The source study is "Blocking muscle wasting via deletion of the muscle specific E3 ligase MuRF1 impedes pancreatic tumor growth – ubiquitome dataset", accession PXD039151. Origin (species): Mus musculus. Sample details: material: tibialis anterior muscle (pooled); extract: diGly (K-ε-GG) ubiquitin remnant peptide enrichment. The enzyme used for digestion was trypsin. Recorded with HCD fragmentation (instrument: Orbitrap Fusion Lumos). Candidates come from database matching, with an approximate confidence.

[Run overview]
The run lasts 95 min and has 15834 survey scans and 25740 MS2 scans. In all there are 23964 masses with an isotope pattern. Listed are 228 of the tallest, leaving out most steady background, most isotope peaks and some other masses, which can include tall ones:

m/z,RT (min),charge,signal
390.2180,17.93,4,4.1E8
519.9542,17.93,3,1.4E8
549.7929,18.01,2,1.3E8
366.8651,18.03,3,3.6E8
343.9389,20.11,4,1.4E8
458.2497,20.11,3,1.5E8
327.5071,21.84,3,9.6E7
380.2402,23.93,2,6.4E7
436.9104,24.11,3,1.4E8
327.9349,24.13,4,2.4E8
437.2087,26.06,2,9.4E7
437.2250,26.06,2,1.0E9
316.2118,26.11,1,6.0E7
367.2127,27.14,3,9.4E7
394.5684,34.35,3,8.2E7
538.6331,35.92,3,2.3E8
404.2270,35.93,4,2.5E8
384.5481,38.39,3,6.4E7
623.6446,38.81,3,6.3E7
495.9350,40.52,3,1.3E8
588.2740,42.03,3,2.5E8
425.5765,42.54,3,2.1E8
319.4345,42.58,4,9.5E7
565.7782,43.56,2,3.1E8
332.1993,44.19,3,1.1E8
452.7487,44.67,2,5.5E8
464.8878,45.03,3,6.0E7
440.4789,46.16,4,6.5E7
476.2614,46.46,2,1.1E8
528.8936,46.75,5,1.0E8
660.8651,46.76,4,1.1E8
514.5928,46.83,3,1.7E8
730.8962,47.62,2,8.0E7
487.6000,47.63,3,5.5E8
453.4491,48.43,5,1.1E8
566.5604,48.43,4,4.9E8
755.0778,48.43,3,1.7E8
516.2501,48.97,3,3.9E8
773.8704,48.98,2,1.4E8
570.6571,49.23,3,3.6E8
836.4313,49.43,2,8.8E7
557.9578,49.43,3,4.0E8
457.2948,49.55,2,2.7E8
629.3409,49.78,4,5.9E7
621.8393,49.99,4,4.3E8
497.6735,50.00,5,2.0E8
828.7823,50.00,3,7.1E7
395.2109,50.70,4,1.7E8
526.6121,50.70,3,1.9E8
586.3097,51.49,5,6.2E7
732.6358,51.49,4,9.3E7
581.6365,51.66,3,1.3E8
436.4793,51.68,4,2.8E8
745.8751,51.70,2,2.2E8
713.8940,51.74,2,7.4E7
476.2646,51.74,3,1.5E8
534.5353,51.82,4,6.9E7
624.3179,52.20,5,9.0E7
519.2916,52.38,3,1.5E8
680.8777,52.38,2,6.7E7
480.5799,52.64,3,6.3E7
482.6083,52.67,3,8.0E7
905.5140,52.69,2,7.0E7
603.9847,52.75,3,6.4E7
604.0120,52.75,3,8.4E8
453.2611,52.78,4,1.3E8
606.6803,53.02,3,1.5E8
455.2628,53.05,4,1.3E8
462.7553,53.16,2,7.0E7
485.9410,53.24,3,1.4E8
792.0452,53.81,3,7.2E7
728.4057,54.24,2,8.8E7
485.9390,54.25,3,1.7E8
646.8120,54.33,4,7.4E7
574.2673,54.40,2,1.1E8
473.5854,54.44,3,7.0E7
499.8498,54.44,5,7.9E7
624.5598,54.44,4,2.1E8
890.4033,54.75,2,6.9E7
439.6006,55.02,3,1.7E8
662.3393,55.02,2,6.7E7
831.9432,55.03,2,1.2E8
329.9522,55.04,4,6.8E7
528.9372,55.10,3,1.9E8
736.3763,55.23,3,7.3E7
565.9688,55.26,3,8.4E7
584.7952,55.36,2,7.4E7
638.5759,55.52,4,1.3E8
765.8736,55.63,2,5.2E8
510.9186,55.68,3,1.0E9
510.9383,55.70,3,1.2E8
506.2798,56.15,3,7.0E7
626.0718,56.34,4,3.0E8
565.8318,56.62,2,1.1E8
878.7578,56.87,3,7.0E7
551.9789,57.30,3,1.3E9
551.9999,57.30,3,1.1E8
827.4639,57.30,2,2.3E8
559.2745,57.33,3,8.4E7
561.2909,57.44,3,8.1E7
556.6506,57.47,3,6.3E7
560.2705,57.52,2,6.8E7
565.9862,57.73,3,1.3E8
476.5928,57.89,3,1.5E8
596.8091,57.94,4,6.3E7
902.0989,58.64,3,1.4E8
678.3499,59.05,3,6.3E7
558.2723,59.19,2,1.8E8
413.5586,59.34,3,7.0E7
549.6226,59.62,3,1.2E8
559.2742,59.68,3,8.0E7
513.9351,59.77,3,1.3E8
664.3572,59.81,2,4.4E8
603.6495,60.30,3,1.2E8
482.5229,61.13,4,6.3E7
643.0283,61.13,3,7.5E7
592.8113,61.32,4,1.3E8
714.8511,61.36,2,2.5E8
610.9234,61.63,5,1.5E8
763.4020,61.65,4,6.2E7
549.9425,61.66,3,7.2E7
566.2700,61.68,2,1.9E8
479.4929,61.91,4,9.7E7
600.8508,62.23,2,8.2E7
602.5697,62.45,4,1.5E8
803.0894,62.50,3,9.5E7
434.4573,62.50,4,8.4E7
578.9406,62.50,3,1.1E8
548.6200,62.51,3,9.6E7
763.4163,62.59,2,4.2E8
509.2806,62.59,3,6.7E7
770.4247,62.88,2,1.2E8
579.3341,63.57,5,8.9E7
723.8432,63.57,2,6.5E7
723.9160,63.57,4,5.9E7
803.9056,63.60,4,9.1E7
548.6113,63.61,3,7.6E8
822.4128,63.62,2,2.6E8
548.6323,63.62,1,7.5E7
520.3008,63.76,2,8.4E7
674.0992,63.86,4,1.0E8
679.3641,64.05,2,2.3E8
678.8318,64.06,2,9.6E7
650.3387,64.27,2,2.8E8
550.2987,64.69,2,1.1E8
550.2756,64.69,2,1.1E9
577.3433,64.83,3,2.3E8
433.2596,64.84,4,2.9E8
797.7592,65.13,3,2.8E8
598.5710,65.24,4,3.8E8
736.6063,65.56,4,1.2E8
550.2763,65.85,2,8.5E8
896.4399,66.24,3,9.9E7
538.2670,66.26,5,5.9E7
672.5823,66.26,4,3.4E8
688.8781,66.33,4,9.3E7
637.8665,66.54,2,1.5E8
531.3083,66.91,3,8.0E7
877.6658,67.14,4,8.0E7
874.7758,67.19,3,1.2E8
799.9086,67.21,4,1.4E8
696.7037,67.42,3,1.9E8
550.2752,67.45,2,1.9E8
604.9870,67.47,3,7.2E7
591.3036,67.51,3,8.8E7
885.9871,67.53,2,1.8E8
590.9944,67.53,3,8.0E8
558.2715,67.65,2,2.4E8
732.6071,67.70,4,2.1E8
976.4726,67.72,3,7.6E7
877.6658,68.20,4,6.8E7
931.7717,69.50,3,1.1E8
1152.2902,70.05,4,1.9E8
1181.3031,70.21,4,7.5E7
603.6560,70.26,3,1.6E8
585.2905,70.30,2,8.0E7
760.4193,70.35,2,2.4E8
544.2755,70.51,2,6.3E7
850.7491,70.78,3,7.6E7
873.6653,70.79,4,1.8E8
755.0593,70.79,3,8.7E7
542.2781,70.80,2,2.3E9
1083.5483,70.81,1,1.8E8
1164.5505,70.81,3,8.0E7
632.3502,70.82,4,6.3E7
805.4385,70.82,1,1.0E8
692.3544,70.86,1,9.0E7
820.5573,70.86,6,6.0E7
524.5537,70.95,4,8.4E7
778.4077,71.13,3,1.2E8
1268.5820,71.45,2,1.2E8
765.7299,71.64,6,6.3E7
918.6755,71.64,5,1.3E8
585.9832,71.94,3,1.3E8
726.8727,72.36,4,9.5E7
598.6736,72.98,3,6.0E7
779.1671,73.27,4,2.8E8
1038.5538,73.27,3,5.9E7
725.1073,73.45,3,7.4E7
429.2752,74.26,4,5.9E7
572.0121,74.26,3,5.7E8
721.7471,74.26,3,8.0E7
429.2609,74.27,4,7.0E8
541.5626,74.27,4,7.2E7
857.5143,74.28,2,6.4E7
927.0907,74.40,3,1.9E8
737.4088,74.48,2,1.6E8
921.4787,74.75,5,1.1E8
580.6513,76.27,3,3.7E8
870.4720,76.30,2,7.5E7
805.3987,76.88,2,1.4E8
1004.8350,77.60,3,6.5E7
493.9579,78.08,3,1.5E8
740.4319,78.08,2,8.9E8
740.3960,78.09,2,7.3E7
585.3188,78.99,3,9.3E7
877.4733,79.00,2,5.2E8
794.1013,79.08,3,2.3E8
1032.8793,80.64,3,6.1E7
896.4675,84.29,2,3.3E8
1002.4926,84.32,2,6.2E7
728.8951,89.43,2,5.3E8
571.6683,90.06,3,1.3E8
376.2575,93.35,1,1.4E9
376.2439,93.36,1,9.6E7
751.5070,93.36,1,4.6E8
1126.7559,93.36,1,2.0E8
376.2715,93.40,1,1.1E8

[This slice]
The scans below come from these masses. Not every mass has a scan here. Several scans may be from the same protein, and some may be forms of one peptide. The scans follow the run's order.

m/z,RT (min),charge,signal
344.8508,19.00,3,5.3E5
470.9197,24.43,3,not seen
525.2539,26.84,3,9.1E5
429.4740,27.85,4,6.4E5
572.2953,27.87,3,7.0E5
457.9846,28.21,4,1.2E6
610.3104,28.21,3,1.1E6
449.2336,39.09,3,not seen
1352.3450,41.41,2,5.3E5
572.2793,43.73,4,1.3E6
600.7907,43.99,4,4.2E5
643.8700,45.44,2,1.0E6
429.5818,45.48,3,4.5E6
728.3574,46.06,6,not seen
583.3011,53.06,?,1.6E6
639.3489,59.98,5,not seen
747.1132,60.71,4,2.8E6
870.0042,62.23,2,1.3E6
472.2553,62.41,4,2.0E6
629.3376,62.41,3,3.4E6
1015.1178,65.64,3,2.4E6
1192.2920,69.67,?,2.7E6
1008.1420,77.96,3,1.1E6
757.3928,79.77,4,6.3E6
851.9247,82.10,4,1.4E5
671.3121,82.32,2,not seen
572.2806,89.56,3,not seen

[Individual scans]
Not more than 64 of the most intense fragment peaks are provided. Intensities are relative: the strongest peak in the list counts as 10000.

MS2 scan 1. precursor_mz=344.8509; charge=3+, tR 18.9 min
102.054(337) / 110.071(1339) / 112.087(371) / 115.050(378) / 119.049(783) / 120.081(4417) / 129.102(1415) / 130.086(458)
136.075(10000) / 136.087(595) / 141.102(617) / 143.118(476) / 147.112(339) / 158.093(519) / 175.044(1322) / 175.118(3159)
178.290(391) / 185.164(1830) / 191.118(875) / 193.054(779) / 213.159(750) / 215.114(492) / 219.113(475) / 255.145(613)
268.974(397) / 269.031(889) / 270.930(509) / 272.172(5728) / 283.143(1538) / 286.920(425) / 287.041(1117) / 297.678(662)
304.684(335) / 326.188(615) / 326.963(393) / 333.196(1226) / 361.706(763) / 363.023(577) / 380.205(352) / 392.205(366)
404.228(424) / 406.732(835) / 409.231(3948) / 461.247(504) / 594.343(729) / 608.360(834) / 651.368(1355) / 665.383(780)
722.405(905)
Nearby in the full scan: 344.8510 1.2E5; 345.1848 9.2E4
Sequences that fit:
- YFAK[+114.0429]HPR (prob. 99%)
Assigned peaks: {"y1": 175.12, "y2": 272.17, "y3": 409.23, "y4": 651.37, "y4++": 326.19, "y5": 722.41, "y5++": 361.71, "y1-NH3": 158.09, "y2-NH3": 255.15, "y3-NH3": 392.21, "a2": 283.14, "internal-FA-CO": 191.12, "internal-FA": 219.11, "internal-K[+114.0429]H": 380.21, "internal-FAK[+114.0429]": 461.25, "imm H": 110.07, "imm R-NH3": 112.09, "imm F": 120.08, "imm Y": 136.08}

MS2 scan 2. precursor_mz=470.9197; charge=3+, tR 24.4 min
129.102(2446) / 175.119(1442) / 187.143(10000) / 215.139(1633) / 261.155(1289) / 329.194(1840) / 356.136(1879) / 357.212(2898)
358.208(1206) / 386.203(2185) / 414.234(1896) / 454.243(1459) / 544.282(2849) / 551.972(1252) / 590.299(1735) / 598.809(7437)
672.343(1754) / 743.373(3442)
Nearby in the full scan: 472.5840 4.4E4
Sequences that fit:
- TLPNK[+114.0429]AQSQGPR (prob. 99%)
Assigned peaks: {"y1": 175.12, "y3": 329.19, "y5": 544.28, "y6": 672.34, "y7": 743.37, "y10++": 598.81, "b2": 215.14, "y10-NH3++": 590.30, "a2": 187.14, "internal-PNK[+114.0429]": 454.24}

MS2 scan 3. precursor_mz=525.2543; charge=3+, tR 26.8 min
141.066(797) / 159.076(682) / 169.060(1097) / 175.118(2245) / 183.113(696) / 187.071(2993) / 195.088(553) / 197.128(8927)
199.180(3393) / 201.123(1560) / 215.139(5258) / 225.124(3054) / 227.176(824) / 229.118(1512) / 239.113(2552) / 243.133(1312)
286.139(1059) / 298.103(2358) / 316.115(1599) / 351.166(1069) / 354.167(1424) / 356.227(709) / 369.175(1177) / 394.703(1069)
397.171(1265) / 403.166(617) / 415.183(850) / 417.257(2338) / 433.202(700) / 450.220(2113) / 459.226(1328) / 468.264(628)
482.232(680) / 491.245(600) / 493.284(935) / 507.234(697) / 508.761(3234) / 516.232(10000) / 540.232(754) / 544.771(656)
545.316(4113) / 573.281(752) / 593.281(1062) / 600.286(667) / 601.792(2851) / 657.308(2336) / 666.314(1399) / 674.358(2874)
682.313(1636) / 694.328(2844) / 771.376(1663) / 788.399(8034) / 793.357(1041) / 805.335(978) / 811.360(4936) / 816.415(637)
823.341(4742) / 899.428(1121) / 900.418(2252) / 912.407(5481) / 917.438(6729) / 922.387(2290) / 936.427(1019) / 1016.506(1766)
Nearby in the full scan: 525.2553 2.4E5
Sequences that fit:
- ELEGEVENEQK[+114.0429]R (prob. 99%)
Assigned peaks: {"y1": 175.12, "y2": 417.26, "y3": 545.32, "y4": 674.36, "y5": 788.40, "y5++": 394.70, "y6": 917.44, "y6++": 459.23, "y7": 1016.51, "y7++": 508.76, "y8++": 573.28, "y9++": 601.79, "y10++": 666.31, "b2": 243.13, "b6": 657.31, "y5-NH3": 771.38, "y6-H2O": 899.43, "y6-NH3": 900.42, "y6-H2O++": 450.22, "y9-NH3++": 593.28, "b2-H2O": 225.12, "b3-H2O": 354.17, "b5-H2O": 540.23, "a2": 215.14, "internal-EG-CO": 159.08, "internal-EG-H2O": 169.06, "internal-EG": 187.07, "internal-EV-CO": 201.12, "internal-EV": 229.12, "internal-GEV": 286.14, "internal-EGE-H2O": 298.10, "internal-EGE": 316.12, "internal-EGEV": 415.18}

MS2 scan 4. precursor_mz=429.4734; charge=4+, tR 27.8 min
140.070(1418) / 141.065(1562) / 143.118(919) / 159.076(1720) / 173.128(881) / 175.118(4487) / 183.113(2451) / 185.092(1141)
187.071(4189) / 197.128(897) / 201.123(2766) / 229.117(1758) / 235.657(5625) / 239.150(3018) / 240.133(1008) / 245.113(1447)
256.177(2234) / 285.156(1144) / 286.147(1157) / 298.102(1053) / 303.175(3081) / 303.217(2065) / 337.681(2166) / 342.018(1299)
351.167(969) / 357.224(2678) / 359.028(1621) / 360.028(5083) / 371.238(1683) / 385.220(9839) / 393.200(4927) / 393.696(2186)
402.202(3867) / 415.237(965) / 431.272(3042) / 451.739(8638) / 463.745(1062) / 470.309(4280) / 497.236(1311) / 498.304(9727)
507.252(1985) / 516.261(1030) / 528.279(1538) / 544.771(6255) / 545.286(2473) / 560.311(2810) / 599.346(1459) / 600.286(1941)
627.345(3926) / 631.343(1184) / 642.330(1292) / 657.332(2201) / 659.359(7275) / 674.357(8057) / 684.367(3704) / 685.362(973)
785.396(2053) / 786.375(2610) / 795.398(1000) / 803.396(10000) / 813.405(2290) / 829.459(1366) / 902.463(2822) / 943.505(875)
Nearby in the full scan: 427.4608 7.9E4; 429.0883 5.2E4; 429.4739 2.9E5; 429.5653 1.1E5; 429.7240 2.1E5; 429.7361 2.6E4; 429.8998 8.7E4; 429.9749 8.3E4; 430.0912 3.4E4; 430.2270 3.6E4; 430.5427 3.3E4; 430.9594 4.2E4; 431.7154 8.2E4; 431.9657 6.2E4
Sequences that fit:
- VRELEGEVENEQKR (prob. 99%)
Assigned peaks: {"y1": 175.12, "y2": 303.22, "y3": 431.27, "y4": 560.31, "y5": 674.36, "y5++": 337.68, "y6": 803.40, "y6++": 402.20, "y7": 902.46, "y7++": 451.74, "y8++": 516.26, "y9++": 544.77, "b2": 256.18, "b3": 385.22, "b4": 498.30, "b5": 627.35, "b6": 684.37, "b7": 813.41, "y5-NH3": 657.33, "y6-H2O": 785.40, "y6-NH3": 786.38, "y6-H2O++": 393.20, "y6-NH3++": 393.70, "y8-H2O++": 507.25, "y10-H2O++": 600.29, "b2-NH3": 239.15, "b7-H2O": 795.40, "a3": 357.22, "a4": 470.31, "a5": 599.35, "internal-EG-CO": 159.08, "internal-EG": 187.07, "internal-EV-CO": 201.12, "internal-EV": 229.12, "internal-RELE": 528.28}

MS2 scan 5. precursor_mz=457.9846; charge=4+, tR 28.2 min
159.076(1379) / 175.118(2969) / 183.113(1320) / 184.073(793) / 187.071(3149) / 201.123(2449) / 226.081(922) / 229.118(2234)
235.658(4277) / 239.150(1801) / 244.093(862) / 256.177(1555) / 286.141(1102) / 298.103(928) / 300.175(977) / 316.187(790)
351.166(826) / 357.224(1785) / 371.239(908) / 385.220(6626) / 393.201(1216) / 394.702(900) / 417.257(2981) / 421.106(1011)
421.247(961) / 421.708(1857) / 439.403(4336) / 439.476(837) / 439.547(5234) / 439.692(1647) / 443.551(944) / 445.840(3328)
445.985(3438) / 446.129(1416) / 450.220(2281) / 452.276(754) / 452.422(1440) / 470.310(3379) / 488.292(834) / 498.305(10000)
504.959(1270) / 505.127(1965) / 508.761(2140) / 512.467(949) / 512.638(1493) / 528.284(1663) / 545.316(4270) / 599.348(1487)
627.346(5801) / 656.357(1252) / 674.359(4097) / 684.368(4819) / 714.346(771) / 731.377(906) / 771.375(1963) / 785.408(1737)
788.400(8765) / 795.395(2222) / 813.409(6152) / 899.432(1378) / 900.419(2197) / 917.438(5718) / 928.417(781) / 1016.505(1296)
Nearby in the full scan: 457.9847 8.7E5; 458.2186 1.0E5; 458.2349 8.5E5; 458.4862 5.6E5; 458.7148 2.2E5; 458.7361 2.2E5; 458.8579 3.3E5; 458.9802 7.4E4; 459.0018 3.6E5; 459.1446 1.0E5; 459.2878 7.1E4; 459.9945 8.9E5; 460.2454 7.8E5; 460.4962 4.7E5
Against scan 4, the neutral mass is about 114.04 Da heavier. Recurring here: scan 4's b2, b3, b4, b5, b6, b7 and y1. Moved by the same mass, divided by the ion's charge: that scan's y2 to 417.26, y3 to 545.32, y4 to 674.36, y5 to 788.40, y5++ to 394.70.
Sequences that fit:
- VRELEGEVENEQK[+114.0429]R (prob. 99%)
Assigned peaks: {"y1": 175.12, "y2": 417.26, "y3": 545.32, "y4": 674.36, "y5": 788.40, "y5++": 394.70, "y6": 917.44, "y7": 1016.51, "y7++": 508.76, "b2": 256.18, "b3": 385.22, "b4": 498.31, "b5": 627.35, "b6": 684.37, "b7": 813.41, "y3-NH3": 528.28, "y5-NH3": 771.38, "y6-H2O": 899.43, "y6-NH3": 900.42, "y6-H2O++": 450.22, "y11-NH3++": 714.35, "b2-NH3": 239.15, "b7-H2O": 795.40, "a3": 357.22, "a4": 470.31, "a5": 599.35, "internal-EG-CO": 159.08, "internal-EG": 187.07, "internal-EV-CO": 201.12, "internal-EN-H2O": 226.08, "internal-EV": 229.12, "internal-EN": 244.09, "internal-GEV": 286.14}

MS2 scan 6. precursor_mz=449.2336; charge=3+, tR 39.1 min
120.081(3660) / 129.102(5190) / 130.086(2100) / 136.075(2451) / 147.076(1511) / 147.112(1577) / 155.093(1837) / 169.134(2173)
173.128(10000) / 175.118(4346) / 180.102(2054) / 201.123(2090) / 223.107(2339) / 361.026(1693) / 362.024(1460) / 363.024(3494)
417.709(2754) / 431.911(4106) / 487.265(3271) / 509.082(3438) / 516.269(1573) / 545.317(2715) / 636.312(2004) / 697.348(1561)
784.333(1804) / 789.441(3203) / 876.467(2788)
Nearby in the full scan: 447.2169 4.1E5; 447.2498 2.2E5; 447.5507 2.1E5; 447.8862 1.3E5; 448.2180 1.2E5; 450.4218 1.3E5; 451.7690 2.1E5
Sequences that fit: no peptide assigned

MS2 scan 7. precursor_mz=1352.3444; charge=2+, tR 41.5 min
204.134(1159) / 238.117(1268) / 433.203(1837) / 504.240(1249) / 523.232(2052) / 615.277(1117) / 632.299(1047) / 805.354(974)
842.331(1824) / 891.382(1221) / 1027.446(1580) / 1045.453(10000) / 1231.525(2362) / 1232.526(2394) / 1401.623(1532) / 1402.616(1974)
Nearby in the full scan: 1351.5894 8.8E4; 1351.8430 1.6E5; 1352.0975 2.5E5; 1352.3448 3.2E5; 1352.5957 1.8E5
Sequences that fit: unknown

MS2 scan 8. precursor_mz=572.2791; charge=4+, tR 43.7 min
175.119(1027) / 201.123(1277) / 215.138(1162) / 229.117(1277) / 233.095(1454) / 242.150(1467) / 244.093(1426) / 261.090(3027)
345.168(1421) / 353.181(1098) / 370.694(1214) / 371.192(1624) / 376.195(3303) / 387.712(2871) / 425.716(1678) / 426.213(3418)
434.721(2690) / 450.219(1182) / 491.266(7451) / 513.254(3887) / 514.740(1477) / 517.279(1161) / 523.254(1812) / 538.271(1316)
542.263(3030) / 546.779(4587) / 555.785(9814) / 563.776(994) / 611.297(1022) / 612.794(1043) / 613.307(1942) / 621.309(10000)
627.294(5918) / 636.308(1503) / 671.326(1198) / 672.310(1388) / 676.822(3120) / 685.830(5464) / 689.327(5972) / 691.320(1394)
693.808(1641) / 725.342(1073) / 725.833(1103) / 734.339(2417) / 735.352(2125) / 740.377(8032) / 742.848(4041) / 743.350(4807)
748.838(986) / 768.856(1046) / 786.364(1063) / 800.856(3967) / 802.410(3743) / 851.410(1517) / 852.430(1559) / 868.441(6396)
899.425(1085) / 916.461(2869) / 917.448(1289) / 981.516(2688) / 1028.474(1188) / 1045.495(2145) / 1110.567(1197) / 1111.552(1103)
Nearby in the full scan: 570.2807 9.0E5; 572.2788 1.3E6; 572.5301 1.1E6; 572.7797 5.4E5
Sequences that fit:
- KKMEGDLNEMEIQLNHSNR (prob. 99%)
Assigned peaks: {"y1": 175.12, "y3": 376.20, "y4": 513.25, "y5": 627.29, "y6": 740.38, "y6++": 370.69, "y7": 868.44, "y7++": 434.72, "y8": 981.52, "y8++": 491.27, "y9": 1110.57, "y9++": 555.79, "y10++": 621.31, "y11++": 685.83, "y12++": 742.85, "b4": 517.28, "b6": 689.33, "b6++": 345.17, "b7": 802.41, "b8": 916.46, "b9": 1045.50, "b9++": 523.25, "y7-NH3": 851.41, "y7-H2O++": 425.72, "y7-NH3++": 426.21, "y9-H2O++": 546.78, "y10-NH3++": 612.79, "y11-H2O++": 676.82, "y12-NH3++": 734.34, "b6-H2O": 671.33, "b6-NH3": 672.31, "b8-NH3": 899.43, "b8-NH3++": 450.22, "b9-NH3": 1028.47, "b9-NH3++": 514.74, "internal-DL-CO": 201.12, "internal-DL": 229.12, "internal-ME-CO": 233.10, "internal-IQ": 242.15, "internal-NE": 244.09, "internal-ME": 261.09, "internal-EIQ-H2O": 353.18, "internal-EIQ": 371.19, "y12++ M+1": 743.35}

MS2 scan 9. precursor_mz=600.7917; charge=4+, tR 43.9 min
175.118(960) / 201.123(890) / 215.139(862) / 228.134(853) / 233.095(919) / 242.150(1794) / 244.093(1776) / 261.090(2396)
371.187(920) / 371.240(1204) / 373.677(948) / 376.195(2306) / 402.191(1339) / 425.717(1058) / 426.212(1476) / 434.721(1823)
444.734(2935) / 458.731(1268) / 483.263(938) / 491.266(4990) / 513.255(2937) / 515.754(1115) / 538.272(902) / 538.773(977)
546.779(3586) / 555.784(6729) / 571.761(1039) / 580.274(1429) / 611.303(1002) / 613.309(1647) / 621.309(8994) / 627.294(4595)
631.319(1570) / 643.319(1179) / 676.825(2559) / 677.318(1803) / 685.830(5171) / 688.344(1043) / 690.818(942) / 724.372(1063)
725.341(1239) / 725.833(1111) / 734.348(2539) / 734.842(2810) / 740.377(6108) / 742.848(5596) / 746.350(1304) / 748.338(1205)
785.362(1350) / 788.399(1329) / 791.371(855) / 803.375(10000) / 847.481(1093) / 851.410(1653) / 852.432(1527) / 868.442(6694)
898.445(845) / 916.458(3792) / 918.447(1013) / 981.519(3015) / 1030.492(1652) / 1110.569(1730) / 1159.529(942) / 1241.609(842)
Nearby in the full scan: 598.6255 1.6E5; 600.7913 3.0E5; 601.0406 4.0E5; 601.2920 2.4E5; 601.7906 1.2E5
Relative to scan 8, this peptide measures about 114.05 Da heavier. The peaks in common include that scan's y7++, y8, y8++, y9, y9++, y10++, y11++ and y12++. Moved by the same mass, divided by the ion's charge: that scan's b4 to 631.32, b6 to 803.38, b6++ to 402.19, b7 to 916.46, b8 to 1030.49.
Sequences that fit:
- KK[+114.0429]MEGDLNEMEIQLNHSNR (prob. 70%)
- K[+114.0429]KMEGDLNEMEIQLNHSNR (prob. 25%)
Assigned peaks for the first candidate: {"y1": 175.12, "y3": 376.20, "y4": 513.26, "y5": 627.29, "y6": 740.38, "y7": 868.44, "y7++": 434.72, "y8": 981.52, "y8++": 491.27, "y9": 1110.57, "y9++": 555.78, "y10": 1241.61, "y10++": 621.31, "y11++": 685.83, "y12++": 742.85, "y17+++": 677.32, "b2": 371.24, "b4": 631.32, "b5": 688.34, "b6": 803.38, "b6++": 402.19, "b7": 916.46, "b7++": 458.73, "b8": 1030.49, "b8++": 515.75, "b9": 1159.53, "b9++": 580.27, "y7-NH3": 851.41, "y7-H2O++": 425.72, "y7-NH3++": 426.21, "y9-H2O++": 546.78, "y11-H2O++": 676.83, "y12-NH3++": 734.35, "b4-H2O": 613.31, "b6-H2O": 785.36, "b7-H2O": 898.45, "b9-NH3++": 571.76, "internal-LN": 228.13, "internal-ME-CO": 233.10, "internal-IQ": 242.15, "internal-NE": 244.09, "internal-ME": 261.09}

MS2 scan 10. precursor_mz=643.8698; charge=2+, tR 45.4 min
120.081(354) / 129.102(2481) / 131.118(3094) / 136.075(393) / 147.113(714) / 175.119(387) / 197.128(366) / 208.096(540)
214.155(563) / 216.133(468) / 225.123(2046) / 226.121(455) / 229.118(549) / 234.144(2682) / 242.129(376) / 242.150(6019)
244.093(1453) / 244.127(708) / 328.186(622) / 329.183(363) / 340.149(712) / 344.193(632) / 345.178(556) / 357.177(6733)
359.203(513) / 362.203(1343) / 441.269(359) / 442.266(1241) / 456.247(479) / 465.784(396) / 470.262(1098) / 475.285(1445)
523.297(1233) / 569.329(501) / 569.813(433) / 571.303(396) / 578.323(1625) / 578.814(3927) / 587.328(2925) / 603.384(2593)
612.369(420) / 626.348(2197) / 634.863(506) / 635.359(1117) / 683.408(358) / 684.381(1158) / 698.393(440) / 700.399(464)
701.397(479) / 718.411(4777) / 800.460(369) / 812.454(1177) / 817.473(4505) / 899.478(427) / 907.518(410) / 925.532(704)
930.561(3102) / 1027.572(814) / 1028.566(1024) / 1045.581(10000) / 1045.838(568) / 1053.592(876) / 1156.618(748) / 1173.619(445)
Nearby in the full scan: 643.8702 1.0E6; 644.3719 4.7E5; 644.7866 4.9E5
Sequences that fit:
- LQDLVDKLQSK (prob. 99%)
Assigned peaks: {"y1": 147.11, "y2": 234.14, "y3": 362.20, "y4": 475.29, "y5": 603.38, "y6": 718.41, "y7": 817.47, "y8": 930.56, "y8++": 465.78, "y9": 1045.58, "y9++": 523.30, "y10++": 587.33, "b2": 242.15, "b3": 357.18, "b4": 470.26, "b5": 569.33, "b7": 812.45, "b8": 925.53, "b9": 1053.59, "y1-H2O": 129.10, "y2-H2O": 216.13, "y3-H2O": 344.19, "y3-NH3": 345.18, "y6-H2O": 700.40, "y7-NH3": 800.46, "y9-H2O": 1027.57, "y9-NH3": 1028.57, "y10-NH3": 1156.62, "y10-H2O++": 578.32, "y10-NH3++": 578.81, "b2-NH3": 225.12, "b3-NH3": 340.15, "b8-H2O": 907.52, "a2": 214.16, "a3": 329.18, "a4": 442.27, "p-H2O++": 634.86, "p-NH3++": 635.36, "internal-DL": 229.12, "internal-QD": 244.09, "internal-DK": 244.13, "internal-DLV": 328.19, "internal-QDLV": 456.25}

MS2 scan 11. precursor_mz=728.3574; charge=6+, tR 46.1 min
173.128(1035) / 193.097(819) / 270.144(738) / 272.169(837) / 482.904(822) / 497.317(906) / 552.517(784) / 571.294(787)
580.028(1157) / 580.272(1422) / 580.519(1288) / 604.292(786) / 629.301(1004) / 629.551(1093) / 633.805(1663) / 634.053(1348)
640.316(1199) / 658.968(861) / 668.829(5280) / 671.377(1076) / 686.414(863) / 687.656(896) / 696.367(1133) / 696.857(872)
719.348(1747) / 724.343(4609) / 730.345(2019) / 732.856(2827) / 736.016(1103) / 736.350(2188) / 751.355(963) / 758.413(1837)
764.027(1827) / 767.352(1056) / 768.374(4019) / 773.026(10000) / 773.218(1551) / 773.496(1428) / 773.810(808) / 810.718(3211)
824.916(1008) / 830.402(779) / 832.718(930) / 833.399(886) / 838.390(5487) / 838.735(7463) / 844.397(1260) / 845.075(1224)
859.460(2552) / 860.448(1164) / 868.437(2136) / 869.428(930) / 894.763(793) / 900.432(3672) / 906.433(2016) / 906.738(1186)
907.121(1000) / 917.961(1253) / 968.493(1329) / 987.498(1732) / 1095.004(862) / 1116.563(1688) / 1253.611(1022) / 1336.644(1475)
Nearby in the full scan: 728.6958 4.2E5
Sequences that fit:
- VTREEHFQLHHQMHYSQQITVSLAQGYEQTSSSPKPR (prob. 99%)
Assigned peaks: {"y2": 272.17, "y4": 497.32, "y6": 671.38, "y7": 758.41, "y8": 859.46, "y10": 1116.56, "y11++": 640.32, "y12": 1336.64, "y12++": 668.83, "y13++": 732.86, "y14++": 768.37, "y15++": 824.92, "y16++": 868.44, "y17++": 917.96, "y18++": 968.49, "b14+++": 604.29, "b16+++": 687.66, "b17++": 1095.00, "b17+++": 730.35, "b18+++": 773.03, "b19+++": 810.72, "b20+++": 844.40, "b22+++": 906.43, "y13-NH3++": 724.34, "a2": 173.13}

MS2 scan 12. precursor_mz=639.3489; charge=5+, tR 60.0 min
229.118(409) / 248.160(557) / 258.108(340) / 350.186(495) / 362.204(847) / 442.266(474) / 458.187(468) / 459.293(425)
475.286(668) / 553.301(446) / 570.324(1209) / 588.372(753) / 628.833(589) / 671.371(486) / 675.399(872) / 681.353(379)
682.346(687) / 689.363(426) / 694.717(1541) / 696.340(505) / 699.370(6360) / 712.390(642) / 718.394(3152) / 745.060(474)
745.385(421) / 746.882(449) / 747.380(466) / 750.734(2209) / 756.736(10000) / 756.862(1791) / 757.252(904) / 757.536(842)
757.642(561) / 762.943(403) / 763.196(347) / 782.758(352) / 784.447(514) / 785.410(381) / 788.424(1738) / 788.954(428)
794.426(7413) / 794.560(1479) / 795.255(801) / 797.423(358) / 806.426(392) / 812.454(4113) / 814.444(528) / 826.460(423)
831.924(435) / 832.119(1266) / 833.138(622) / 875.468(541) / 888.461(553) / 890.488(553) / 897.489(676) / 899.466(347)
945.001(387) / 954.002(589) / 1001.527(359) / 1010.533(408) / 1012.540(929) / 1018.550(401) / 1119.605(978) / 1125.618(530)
Sequences that fit:
- KIAEQELLDASERVQLLHTQNTSLINTK (prob. 99%)
Assigned peaks: {"y2": 248.16, "y3": 362.20, "y4": 475.29, "y5": 588.37, "y6": 675.40, "y8": 890.49, "y9": 1018.55, "y10": 1119.61, "y11++": 628.83, "y18+++": 694.72, "y19+++": 718.39, "y20+++": 756.74, "y21+++": 794.43, "y22+++": 832.12, "b4": 442.27, "b5": 570.32, "b6": 699.37, "b6++": 350.19, "b7": 812.45, "b21+++": 806.43, "y9-NH3": 1001.53, "y14-NH3++": 797.42, "b5-NH3": 553.30, "b6-H2O": 681.35, "b6-NH3": 682.35, "a6": 671.37, "internal-LD": 229.12, "internal-EQ": 258.11, "internal-AEQE": 458.19}

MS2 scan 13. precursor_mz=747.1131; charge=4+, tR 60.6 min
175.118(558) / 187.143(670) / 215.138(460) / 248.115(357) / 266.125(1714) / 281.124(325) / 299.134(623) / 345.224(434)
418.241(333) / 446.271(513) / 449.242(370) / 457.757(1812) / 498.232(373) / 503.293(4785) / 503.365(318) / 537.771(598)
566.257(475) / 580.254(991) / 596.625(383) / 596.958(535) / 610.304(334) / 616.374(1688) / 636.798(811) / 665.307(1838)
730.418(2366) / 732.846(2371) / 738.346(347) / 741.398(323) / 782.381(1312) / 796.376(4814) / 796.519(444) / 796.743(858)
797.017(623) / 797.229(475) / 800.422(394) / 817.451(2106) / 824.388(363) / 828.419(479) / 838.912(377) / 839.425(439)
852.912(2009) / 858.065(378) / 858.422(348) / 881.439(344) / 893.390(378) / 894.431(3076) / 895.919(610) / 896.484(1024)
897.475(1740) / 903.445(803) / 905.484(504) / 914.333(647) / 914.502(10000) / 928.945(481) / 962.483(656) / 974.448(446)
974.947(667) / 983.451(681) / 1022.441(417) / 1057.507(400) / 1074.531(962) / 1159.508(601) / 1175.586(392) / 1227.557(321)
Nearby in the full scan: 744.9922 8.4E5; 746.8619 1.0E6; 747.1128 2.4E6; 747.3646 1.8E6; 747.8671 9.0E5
Sequences that fit: no confident match

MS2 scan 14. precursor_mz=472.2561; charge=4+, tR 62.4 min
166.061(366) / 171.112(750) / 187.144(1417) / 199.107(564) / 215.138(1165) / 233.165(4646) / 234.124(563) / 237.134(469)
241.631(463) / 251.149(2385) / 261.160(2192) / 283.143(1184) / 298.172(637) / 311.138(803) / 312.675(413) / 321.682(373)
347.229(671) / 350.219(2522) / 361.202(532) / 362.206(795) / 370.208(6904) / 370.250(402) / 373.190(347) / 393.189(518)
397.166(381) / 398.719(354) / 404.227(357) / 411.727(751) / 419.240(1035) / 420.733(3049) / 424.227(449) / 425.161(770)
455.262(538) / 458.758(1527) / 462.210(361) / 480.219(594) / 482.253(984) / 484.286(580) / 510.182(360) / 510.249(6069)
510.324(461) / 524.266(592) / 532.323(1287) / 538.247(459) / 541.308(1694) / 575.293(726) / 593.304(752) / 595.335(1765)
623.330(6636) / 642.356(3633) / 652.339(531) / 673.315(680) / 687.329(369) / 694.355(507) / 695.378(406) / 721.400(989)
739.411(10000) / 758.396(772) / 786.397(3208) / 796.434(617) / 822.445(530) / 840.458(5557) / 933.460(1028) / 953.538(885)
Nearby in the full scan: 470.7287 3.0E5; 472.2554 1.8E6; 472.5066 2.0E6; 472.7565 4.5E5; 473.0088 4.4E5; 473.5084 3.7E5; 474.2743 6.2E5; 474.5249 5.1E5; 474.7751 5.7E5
Sequences that fit:
- IHVC[+57.0215]LYFITPTGHSLK (prob. 99%)
Assigned peaks: {"y3": 347.23, "y4": 484.29, "y5": 541.31, "y6": 642.36, "y6++": 321.68, "y7": 739.41, "y7++": 370.21, "y8": 840.46, "y8++": 420.73, "y9": 953.54, "b2": 251.15, "b3": 350.22, "b4": 510.25, "b5": 623.33, "b6": 786.40, "b7": 933.46, "y6-H2O++": 312.68, "y7-H2O": 721.40, "y7-H2O++": 361.20, "y8-H2O": 822.45, "y8-H2O++": 411.73, "a4": 482.25, "a5": 595.34, "a6": 758.40, "internal-TP-CO": 171.11, "internal-IT-CO": 187.14, "internal-TP": 199.11, "internal-IT": 215.14, "internal-FI-CO": 233.17, "internal-HV": 237.13, "internal-FI": 261.16, "internal-YF-CO": 283.14, "internal-YF": 311.14, "internal-FIT": 362.21, "internal-VC[+57.0215]L": 373.19, "internal-PTGH": 393.19, "internal-HVC[+57.0215]": 397.17, "internal-PTGHS": 480.22, "internal-PTGHSL": 593.30}

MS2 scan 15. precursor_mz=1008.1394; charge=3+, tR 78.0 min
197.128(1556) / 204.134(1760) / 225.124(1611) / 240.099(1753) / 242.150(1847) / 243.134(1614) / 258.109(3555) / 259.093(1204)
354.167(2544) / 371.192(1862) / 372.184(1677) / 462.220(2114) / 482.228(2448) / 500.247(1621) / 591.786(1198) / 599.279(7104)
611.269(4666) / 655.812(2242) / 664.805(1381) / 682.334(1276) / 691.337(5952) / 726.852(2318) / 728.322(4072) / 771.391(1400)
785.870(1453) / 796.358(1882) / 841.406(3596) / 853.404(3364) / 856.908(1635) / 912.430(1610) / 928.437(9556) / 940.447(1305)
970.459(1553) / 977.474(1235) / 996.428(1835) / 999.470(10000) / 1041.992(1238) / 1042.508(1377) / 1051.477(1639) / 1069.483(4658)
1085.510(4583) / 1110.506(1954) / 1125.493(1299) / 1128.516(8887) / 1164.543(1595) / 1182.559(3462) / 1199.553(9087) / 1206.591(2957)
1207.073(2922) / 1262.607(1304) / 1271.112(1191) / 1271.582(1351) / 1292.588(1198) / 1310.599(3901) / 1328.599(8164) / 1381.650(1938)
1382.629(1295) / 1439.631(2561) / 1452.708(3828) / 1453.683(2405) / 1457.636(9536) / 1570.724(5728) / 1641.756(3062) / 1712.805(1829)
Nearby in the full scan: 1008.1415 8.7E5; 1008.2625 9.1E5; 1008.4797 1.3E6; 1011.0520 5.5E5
Sequences that fit:
- [-17.0265]-QIEQEK[+114.0429]SELQAALEEAEASLEHEEGK (prob. 99%)
Assigned peaks: {"y2": 204.13, "y4": 462.22, "y5": 599.28, "y6": 728.32, "y7": 841.41, "y8": 928.44, "y9": 999.47, "y9++": 500.25, "y10": 1128.52, "y11": 1199.55, "y12": 1328.60, "y12++": 664.81, "y13": 1457.64, "y14": 1570.72, "y14++": 785.87, "y15": 1641.76, "y16": 1712.81, "y16++": 856.91, "y18++": 977.47, "y19++": 1041.99, "y20++": 1085.51, "y21++": 1206.59, "y22++": 1271.11, "b2": 225.12, "b3": 354.17, "b4": 482.23, "b5": 611.27, "b6": 853.40, "b7": 940.45, "b8": 1069.48, "b9": 1182.56, "b9++": 591.79, "b10": 1310.60, "b10++": 655.81, "b11": 1381.65, "b11++": 691.34, "b12": 1452.71, "b12++": 726.85, "b15++": 912.43, "y10-H2O": 1110.51, "y13-H2O": 1439.63, "y22-NH3++": 1262.61, "b8-H2O": 1051.48, "b9-H2O": 1164.54, "b10-H2O": 1292.59, "b11-H2O++": 682.33, "a2": 197.13, "internal-EQ-H2O": 240.10, "internal-LQ": 242.15, "internal-IE": 243.13, "internal-EQ": 258.11, "internal-EE": 259.09, "internal-IEQ": 371.19}

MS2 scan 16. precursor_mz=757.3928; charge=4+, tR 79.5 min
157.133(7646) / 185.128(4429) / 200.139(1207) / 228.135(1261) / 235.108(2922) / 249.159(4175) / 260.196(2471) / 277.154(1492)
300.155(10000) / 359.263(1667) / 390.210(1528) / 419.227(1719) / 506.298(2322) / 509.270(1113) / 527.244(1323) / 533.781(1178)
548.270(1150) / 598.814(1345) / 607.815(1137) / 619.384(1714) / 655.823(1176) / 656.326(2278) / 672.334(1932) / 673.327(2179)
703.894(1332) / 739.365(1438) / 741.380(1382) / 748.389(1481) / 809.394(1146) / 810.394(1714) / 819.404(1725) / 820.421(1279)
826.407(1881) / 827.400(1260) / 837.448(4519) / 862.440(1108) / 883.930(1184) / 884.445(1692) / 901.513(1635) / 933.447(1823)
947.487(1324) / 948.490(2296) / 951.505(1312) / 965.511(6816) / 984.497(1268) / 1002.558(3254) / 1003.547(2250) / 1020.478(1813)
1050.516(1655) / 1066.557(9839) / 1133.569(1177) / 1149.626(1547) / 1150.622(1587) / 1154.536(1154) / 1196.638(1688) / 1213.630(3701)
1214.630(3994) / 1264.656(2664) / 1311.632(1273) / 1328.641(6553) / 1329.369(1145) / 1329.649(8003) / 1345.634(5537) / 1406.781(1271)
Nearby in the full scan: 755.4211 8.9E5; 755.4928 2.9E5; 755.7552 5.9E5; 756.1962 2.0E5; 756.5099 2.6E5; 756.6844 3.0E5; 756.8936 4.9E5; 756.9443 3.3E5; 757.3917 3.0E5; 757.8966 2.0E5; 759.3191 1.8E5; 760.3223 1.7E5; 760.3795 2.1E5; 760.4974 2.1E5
Sequences that fit: no confident match

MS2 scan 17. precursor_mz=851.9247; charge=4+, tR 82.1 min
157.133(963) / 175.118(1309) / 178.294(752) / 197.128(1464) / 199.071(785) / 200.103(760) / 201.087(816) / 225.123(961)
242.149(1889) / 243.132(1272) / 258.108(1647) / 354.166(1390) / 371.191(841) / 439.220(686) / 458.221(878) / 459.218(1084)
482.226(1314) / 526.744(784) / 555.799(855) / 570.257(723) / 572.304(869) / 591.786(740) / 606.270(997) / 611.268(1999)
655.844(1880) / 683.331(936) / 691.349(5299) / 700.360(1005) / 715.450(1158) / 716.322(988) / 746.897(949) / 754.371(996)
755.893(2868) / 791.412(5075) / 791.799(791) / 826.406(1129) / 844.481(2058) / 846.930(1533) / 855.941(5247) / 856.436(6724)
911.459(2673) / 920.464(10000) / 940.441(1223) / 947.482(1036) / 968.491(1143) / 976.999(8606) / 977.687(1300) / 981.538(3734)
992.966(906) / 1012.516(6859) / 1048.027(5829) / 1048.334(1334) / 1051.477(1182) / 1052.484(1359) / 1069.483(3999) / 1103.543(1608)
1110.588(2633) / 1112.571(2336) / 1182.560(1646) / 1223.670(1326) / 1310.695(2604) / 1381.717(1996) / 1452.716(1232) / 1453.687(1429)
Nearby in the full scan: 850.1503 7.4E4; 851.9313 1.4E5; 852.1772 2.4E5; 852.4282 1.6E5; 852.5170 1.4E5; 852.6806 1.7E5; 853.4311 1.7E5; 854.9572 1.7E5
Against scan 15, this peptide measures about 382.27 Da heavier. Recurring here: scan 15's b3, b4, b5, b7, b8, b9, b9++ and b12. Shifted by that mass: that scan's y4 to 844.48 (y7 here), y5 to 981.54 (y8 here), y6 to 1110.59 (y9 here), y7 to 1223.67 (y10 here), y8 to 1310.70 (y11 here).
Sequences that fit:
- [-17.0265]-QIEQEK[+114.0429]SELQAALEEAEASLEHEEGKILR (prob. 99%)
Assigned peaks: {"y1": 175.12, "y6": 715.45, "y7": 844.48, "y8": 981.54, "y9": 1110.59, "y9++": 555.80, "y10": 1223.67, "y11": 1310.70, "y11++": 655.84, "y12": 1381.72, "y13++": 755.89, "y14++": 791.41, "y15++": 855.94, "y16++": 920.46, "y17++": 977.00, "y18++": 1012.52, "y19++": 1048.03, "b2": 225.12, "b3": 354.17, "b4": 482.23, "b5": 611.27, "b7": 940.44, "b8": 1069.48, "b9": 1182.56, "b9++": 591.79, "b12": 1452.72, "y13-H2O++": 746.90, "y15-H2O++": 846.93, "y16-H2O++": 911.46, "y17-NH3++": 968.49, "y20-NH3++": 1103.54, "b8-H2O": 1051.48, "a2": 197.13, "internal-QA": 200.10, "internal-EA": 201.09, "internal-LQ": 242.15, "internal-IE": 243.13, "internal-EQ": 258.11, "internal-IEQ": 371.19, "internal-SELQ": 458.22, "internal-EK[+114.0429]S": 459.22, "internal-K[+114.0429]SEL": 572.30, "y15++ M+1": 856.44, "b8-H2O M+1": 1052.48}

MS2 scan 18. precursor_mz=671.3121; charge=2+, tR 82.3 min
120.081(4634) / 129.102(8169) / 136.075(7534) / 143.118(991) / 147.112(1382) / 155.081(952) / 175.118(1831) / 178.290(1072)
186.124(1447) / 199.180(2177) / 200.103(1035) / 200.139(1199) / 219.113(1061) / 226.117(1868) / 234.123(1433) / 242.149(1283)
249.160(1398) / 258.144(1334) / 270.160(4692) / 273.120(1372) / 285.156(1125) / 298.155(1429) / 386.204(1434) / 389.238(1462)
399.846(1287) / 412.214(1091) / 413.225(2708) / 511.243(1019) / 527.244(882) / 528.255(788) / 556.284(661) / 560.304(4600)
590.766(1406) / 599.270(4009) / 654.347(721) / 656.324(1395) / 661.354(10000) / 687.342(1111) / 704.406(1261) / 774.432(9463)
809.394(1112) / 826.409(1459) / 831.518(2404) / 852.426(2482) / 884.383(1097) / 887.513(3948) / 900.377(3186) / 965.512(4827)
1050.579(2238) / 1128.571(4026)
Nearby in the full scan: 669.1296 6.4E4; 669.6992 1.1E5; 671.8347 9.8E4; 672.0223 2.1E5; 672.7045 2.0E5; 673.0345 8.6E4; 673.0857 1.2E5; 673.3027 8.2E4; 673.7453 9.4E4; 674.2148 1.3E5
Sequences that fit: no reliable match

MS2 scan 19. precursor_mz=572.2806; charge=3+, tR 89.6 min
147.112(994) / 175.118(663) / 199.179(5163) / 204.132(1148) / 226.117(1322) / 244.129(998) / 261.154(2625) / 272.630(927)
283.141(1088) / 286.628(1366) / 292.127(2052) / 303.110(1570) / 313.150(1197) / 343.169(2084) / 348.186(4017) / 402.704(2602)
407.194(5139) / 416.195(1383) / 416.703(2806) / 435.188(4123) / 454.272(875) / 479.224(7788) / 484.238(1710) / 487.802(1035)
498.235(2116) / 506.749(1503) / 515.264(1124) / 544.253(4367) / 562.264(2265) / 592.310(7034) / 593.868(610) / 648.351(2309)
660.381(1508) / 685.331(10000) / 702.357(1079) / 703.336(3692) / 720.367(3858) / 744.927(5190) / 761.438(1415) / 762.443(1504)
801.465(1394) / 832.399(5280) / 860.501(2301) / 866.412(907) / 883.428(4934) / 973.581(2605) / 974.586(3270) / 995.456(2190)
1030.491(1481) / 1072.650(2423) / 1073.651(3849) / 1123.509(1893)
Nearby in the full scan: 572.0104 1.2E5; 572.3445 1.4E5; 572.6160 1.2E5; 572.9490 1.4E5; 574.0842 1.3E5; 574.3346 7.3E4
Sequences that fit:
- RSLEFSYEDDKPTK (prob. 45%)
Assigned peaks: {"y1": 147.11, "y7": 832.40, "y7++": 416.70, "y8": 995.46, "y8++": 498.24, "b6": 720.37, "b7": 883.43, "b6-H2O": 702.36, "b6-NH3": 703.34}
Further peaks fit a co-eluting peptide: LLGNMIVIVLGHHLGK, 3+, precursor 572.01. Ions: y2 204.13, y4 454.27, y6 648.35, y7 761.44, y8 860.50, y10 1072.65

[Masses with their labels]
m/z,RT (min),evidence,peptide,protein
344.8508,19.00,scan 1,YFAK[+114.0429]HPR,Dmd
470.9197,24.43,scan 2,TLPNK[+114.0429]AQSQGPR,Synpo2l
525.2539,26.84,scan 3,ELEGEVENEQK[+114.0429]R,Myh1 (or a close relative)
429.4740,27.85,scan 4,VRELEGEVENEQKR,Myh1 (or a close relative)
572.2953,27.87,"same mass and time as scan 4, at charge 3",VRELEGEVENEQKR,Myh1 (or a close relative)
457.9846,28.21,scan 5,VRELEGEVENEQK[+114.0429]R,Myh1 (or a close relative)
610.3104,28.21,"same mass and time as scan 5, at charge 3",VRELEGEVENEQK[+114.0429]R,Myh1 (or a close relative)
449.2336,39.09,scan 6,unknown,-
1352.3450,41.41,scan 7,unknown,-
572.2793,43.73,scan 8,KKMEGDLNEMEIQLNHSNR,Myh1 (or a close relative)
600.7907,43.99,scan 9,KK[+114.0429]MEGDLNEMEIQLNHSNR (site uncertain),Myh1 (or a close relative)
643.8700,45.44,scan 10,LQDLVDKLQSK,Myh1
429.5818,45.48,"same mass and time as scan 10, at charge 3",LQDLVDKLQSK,Myh1
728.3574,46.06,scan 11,VTREEHFQLHHQMHYSQQITVSLAQGYEQTSSSPKPR,Dmd
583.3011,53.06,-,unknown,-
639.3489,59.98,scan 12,KIAEQELLDASERVQLLHTQNTSLINTK,Myh1 (or a close relative)
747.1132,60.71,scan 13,unknown,-
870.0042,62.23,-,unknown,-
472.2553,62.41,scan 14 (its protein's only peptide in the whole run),IHVC[+57.0215]LYFITPTGHSLK,Septin8 (or a close relative) (rests on one peptide)
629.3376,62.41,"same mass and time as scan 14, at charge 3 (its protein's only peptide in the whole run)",IHVC[+57.0215]LYFITPTGHSLK,Septin8 (or a close relative) (rests on one peptide)
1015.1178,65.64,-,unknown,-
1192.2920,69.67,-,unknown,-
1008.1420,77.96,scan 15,[-17.0265]-QIEQEK[+114.0429]SELQAALEEAEASLEHEEGK,Myh1
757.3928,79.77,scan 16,unknown,-
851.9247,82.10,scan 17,[-17.0265]-QIEQEK[+114.0429]SELQAALEEAEASLEHEEGKILR,Myh1
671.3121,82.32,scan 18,unknown,-
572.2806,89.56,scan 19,RSLEFSYEDDKPTK (only a guess),"Pxdn, if the peptide is right"

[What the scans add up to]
- Scans 1 and 11: 2 peptides of Dystrophin (Dmd, P11531). These scans cover residues 261-297 and 3378-3384 of its 3678 residues.
- Scans 3, 4, 5, 8, 9, 10, 12, 15 and 17: 7 peptides of Myosin-1 (Myh1, Q5SX40). These scans cover residues 1539-1567, 1623-1641, 1707-1734, 1826-1839 and 1871-1881 of its 1942 residues. 4 of the peptides could also come from a close relative.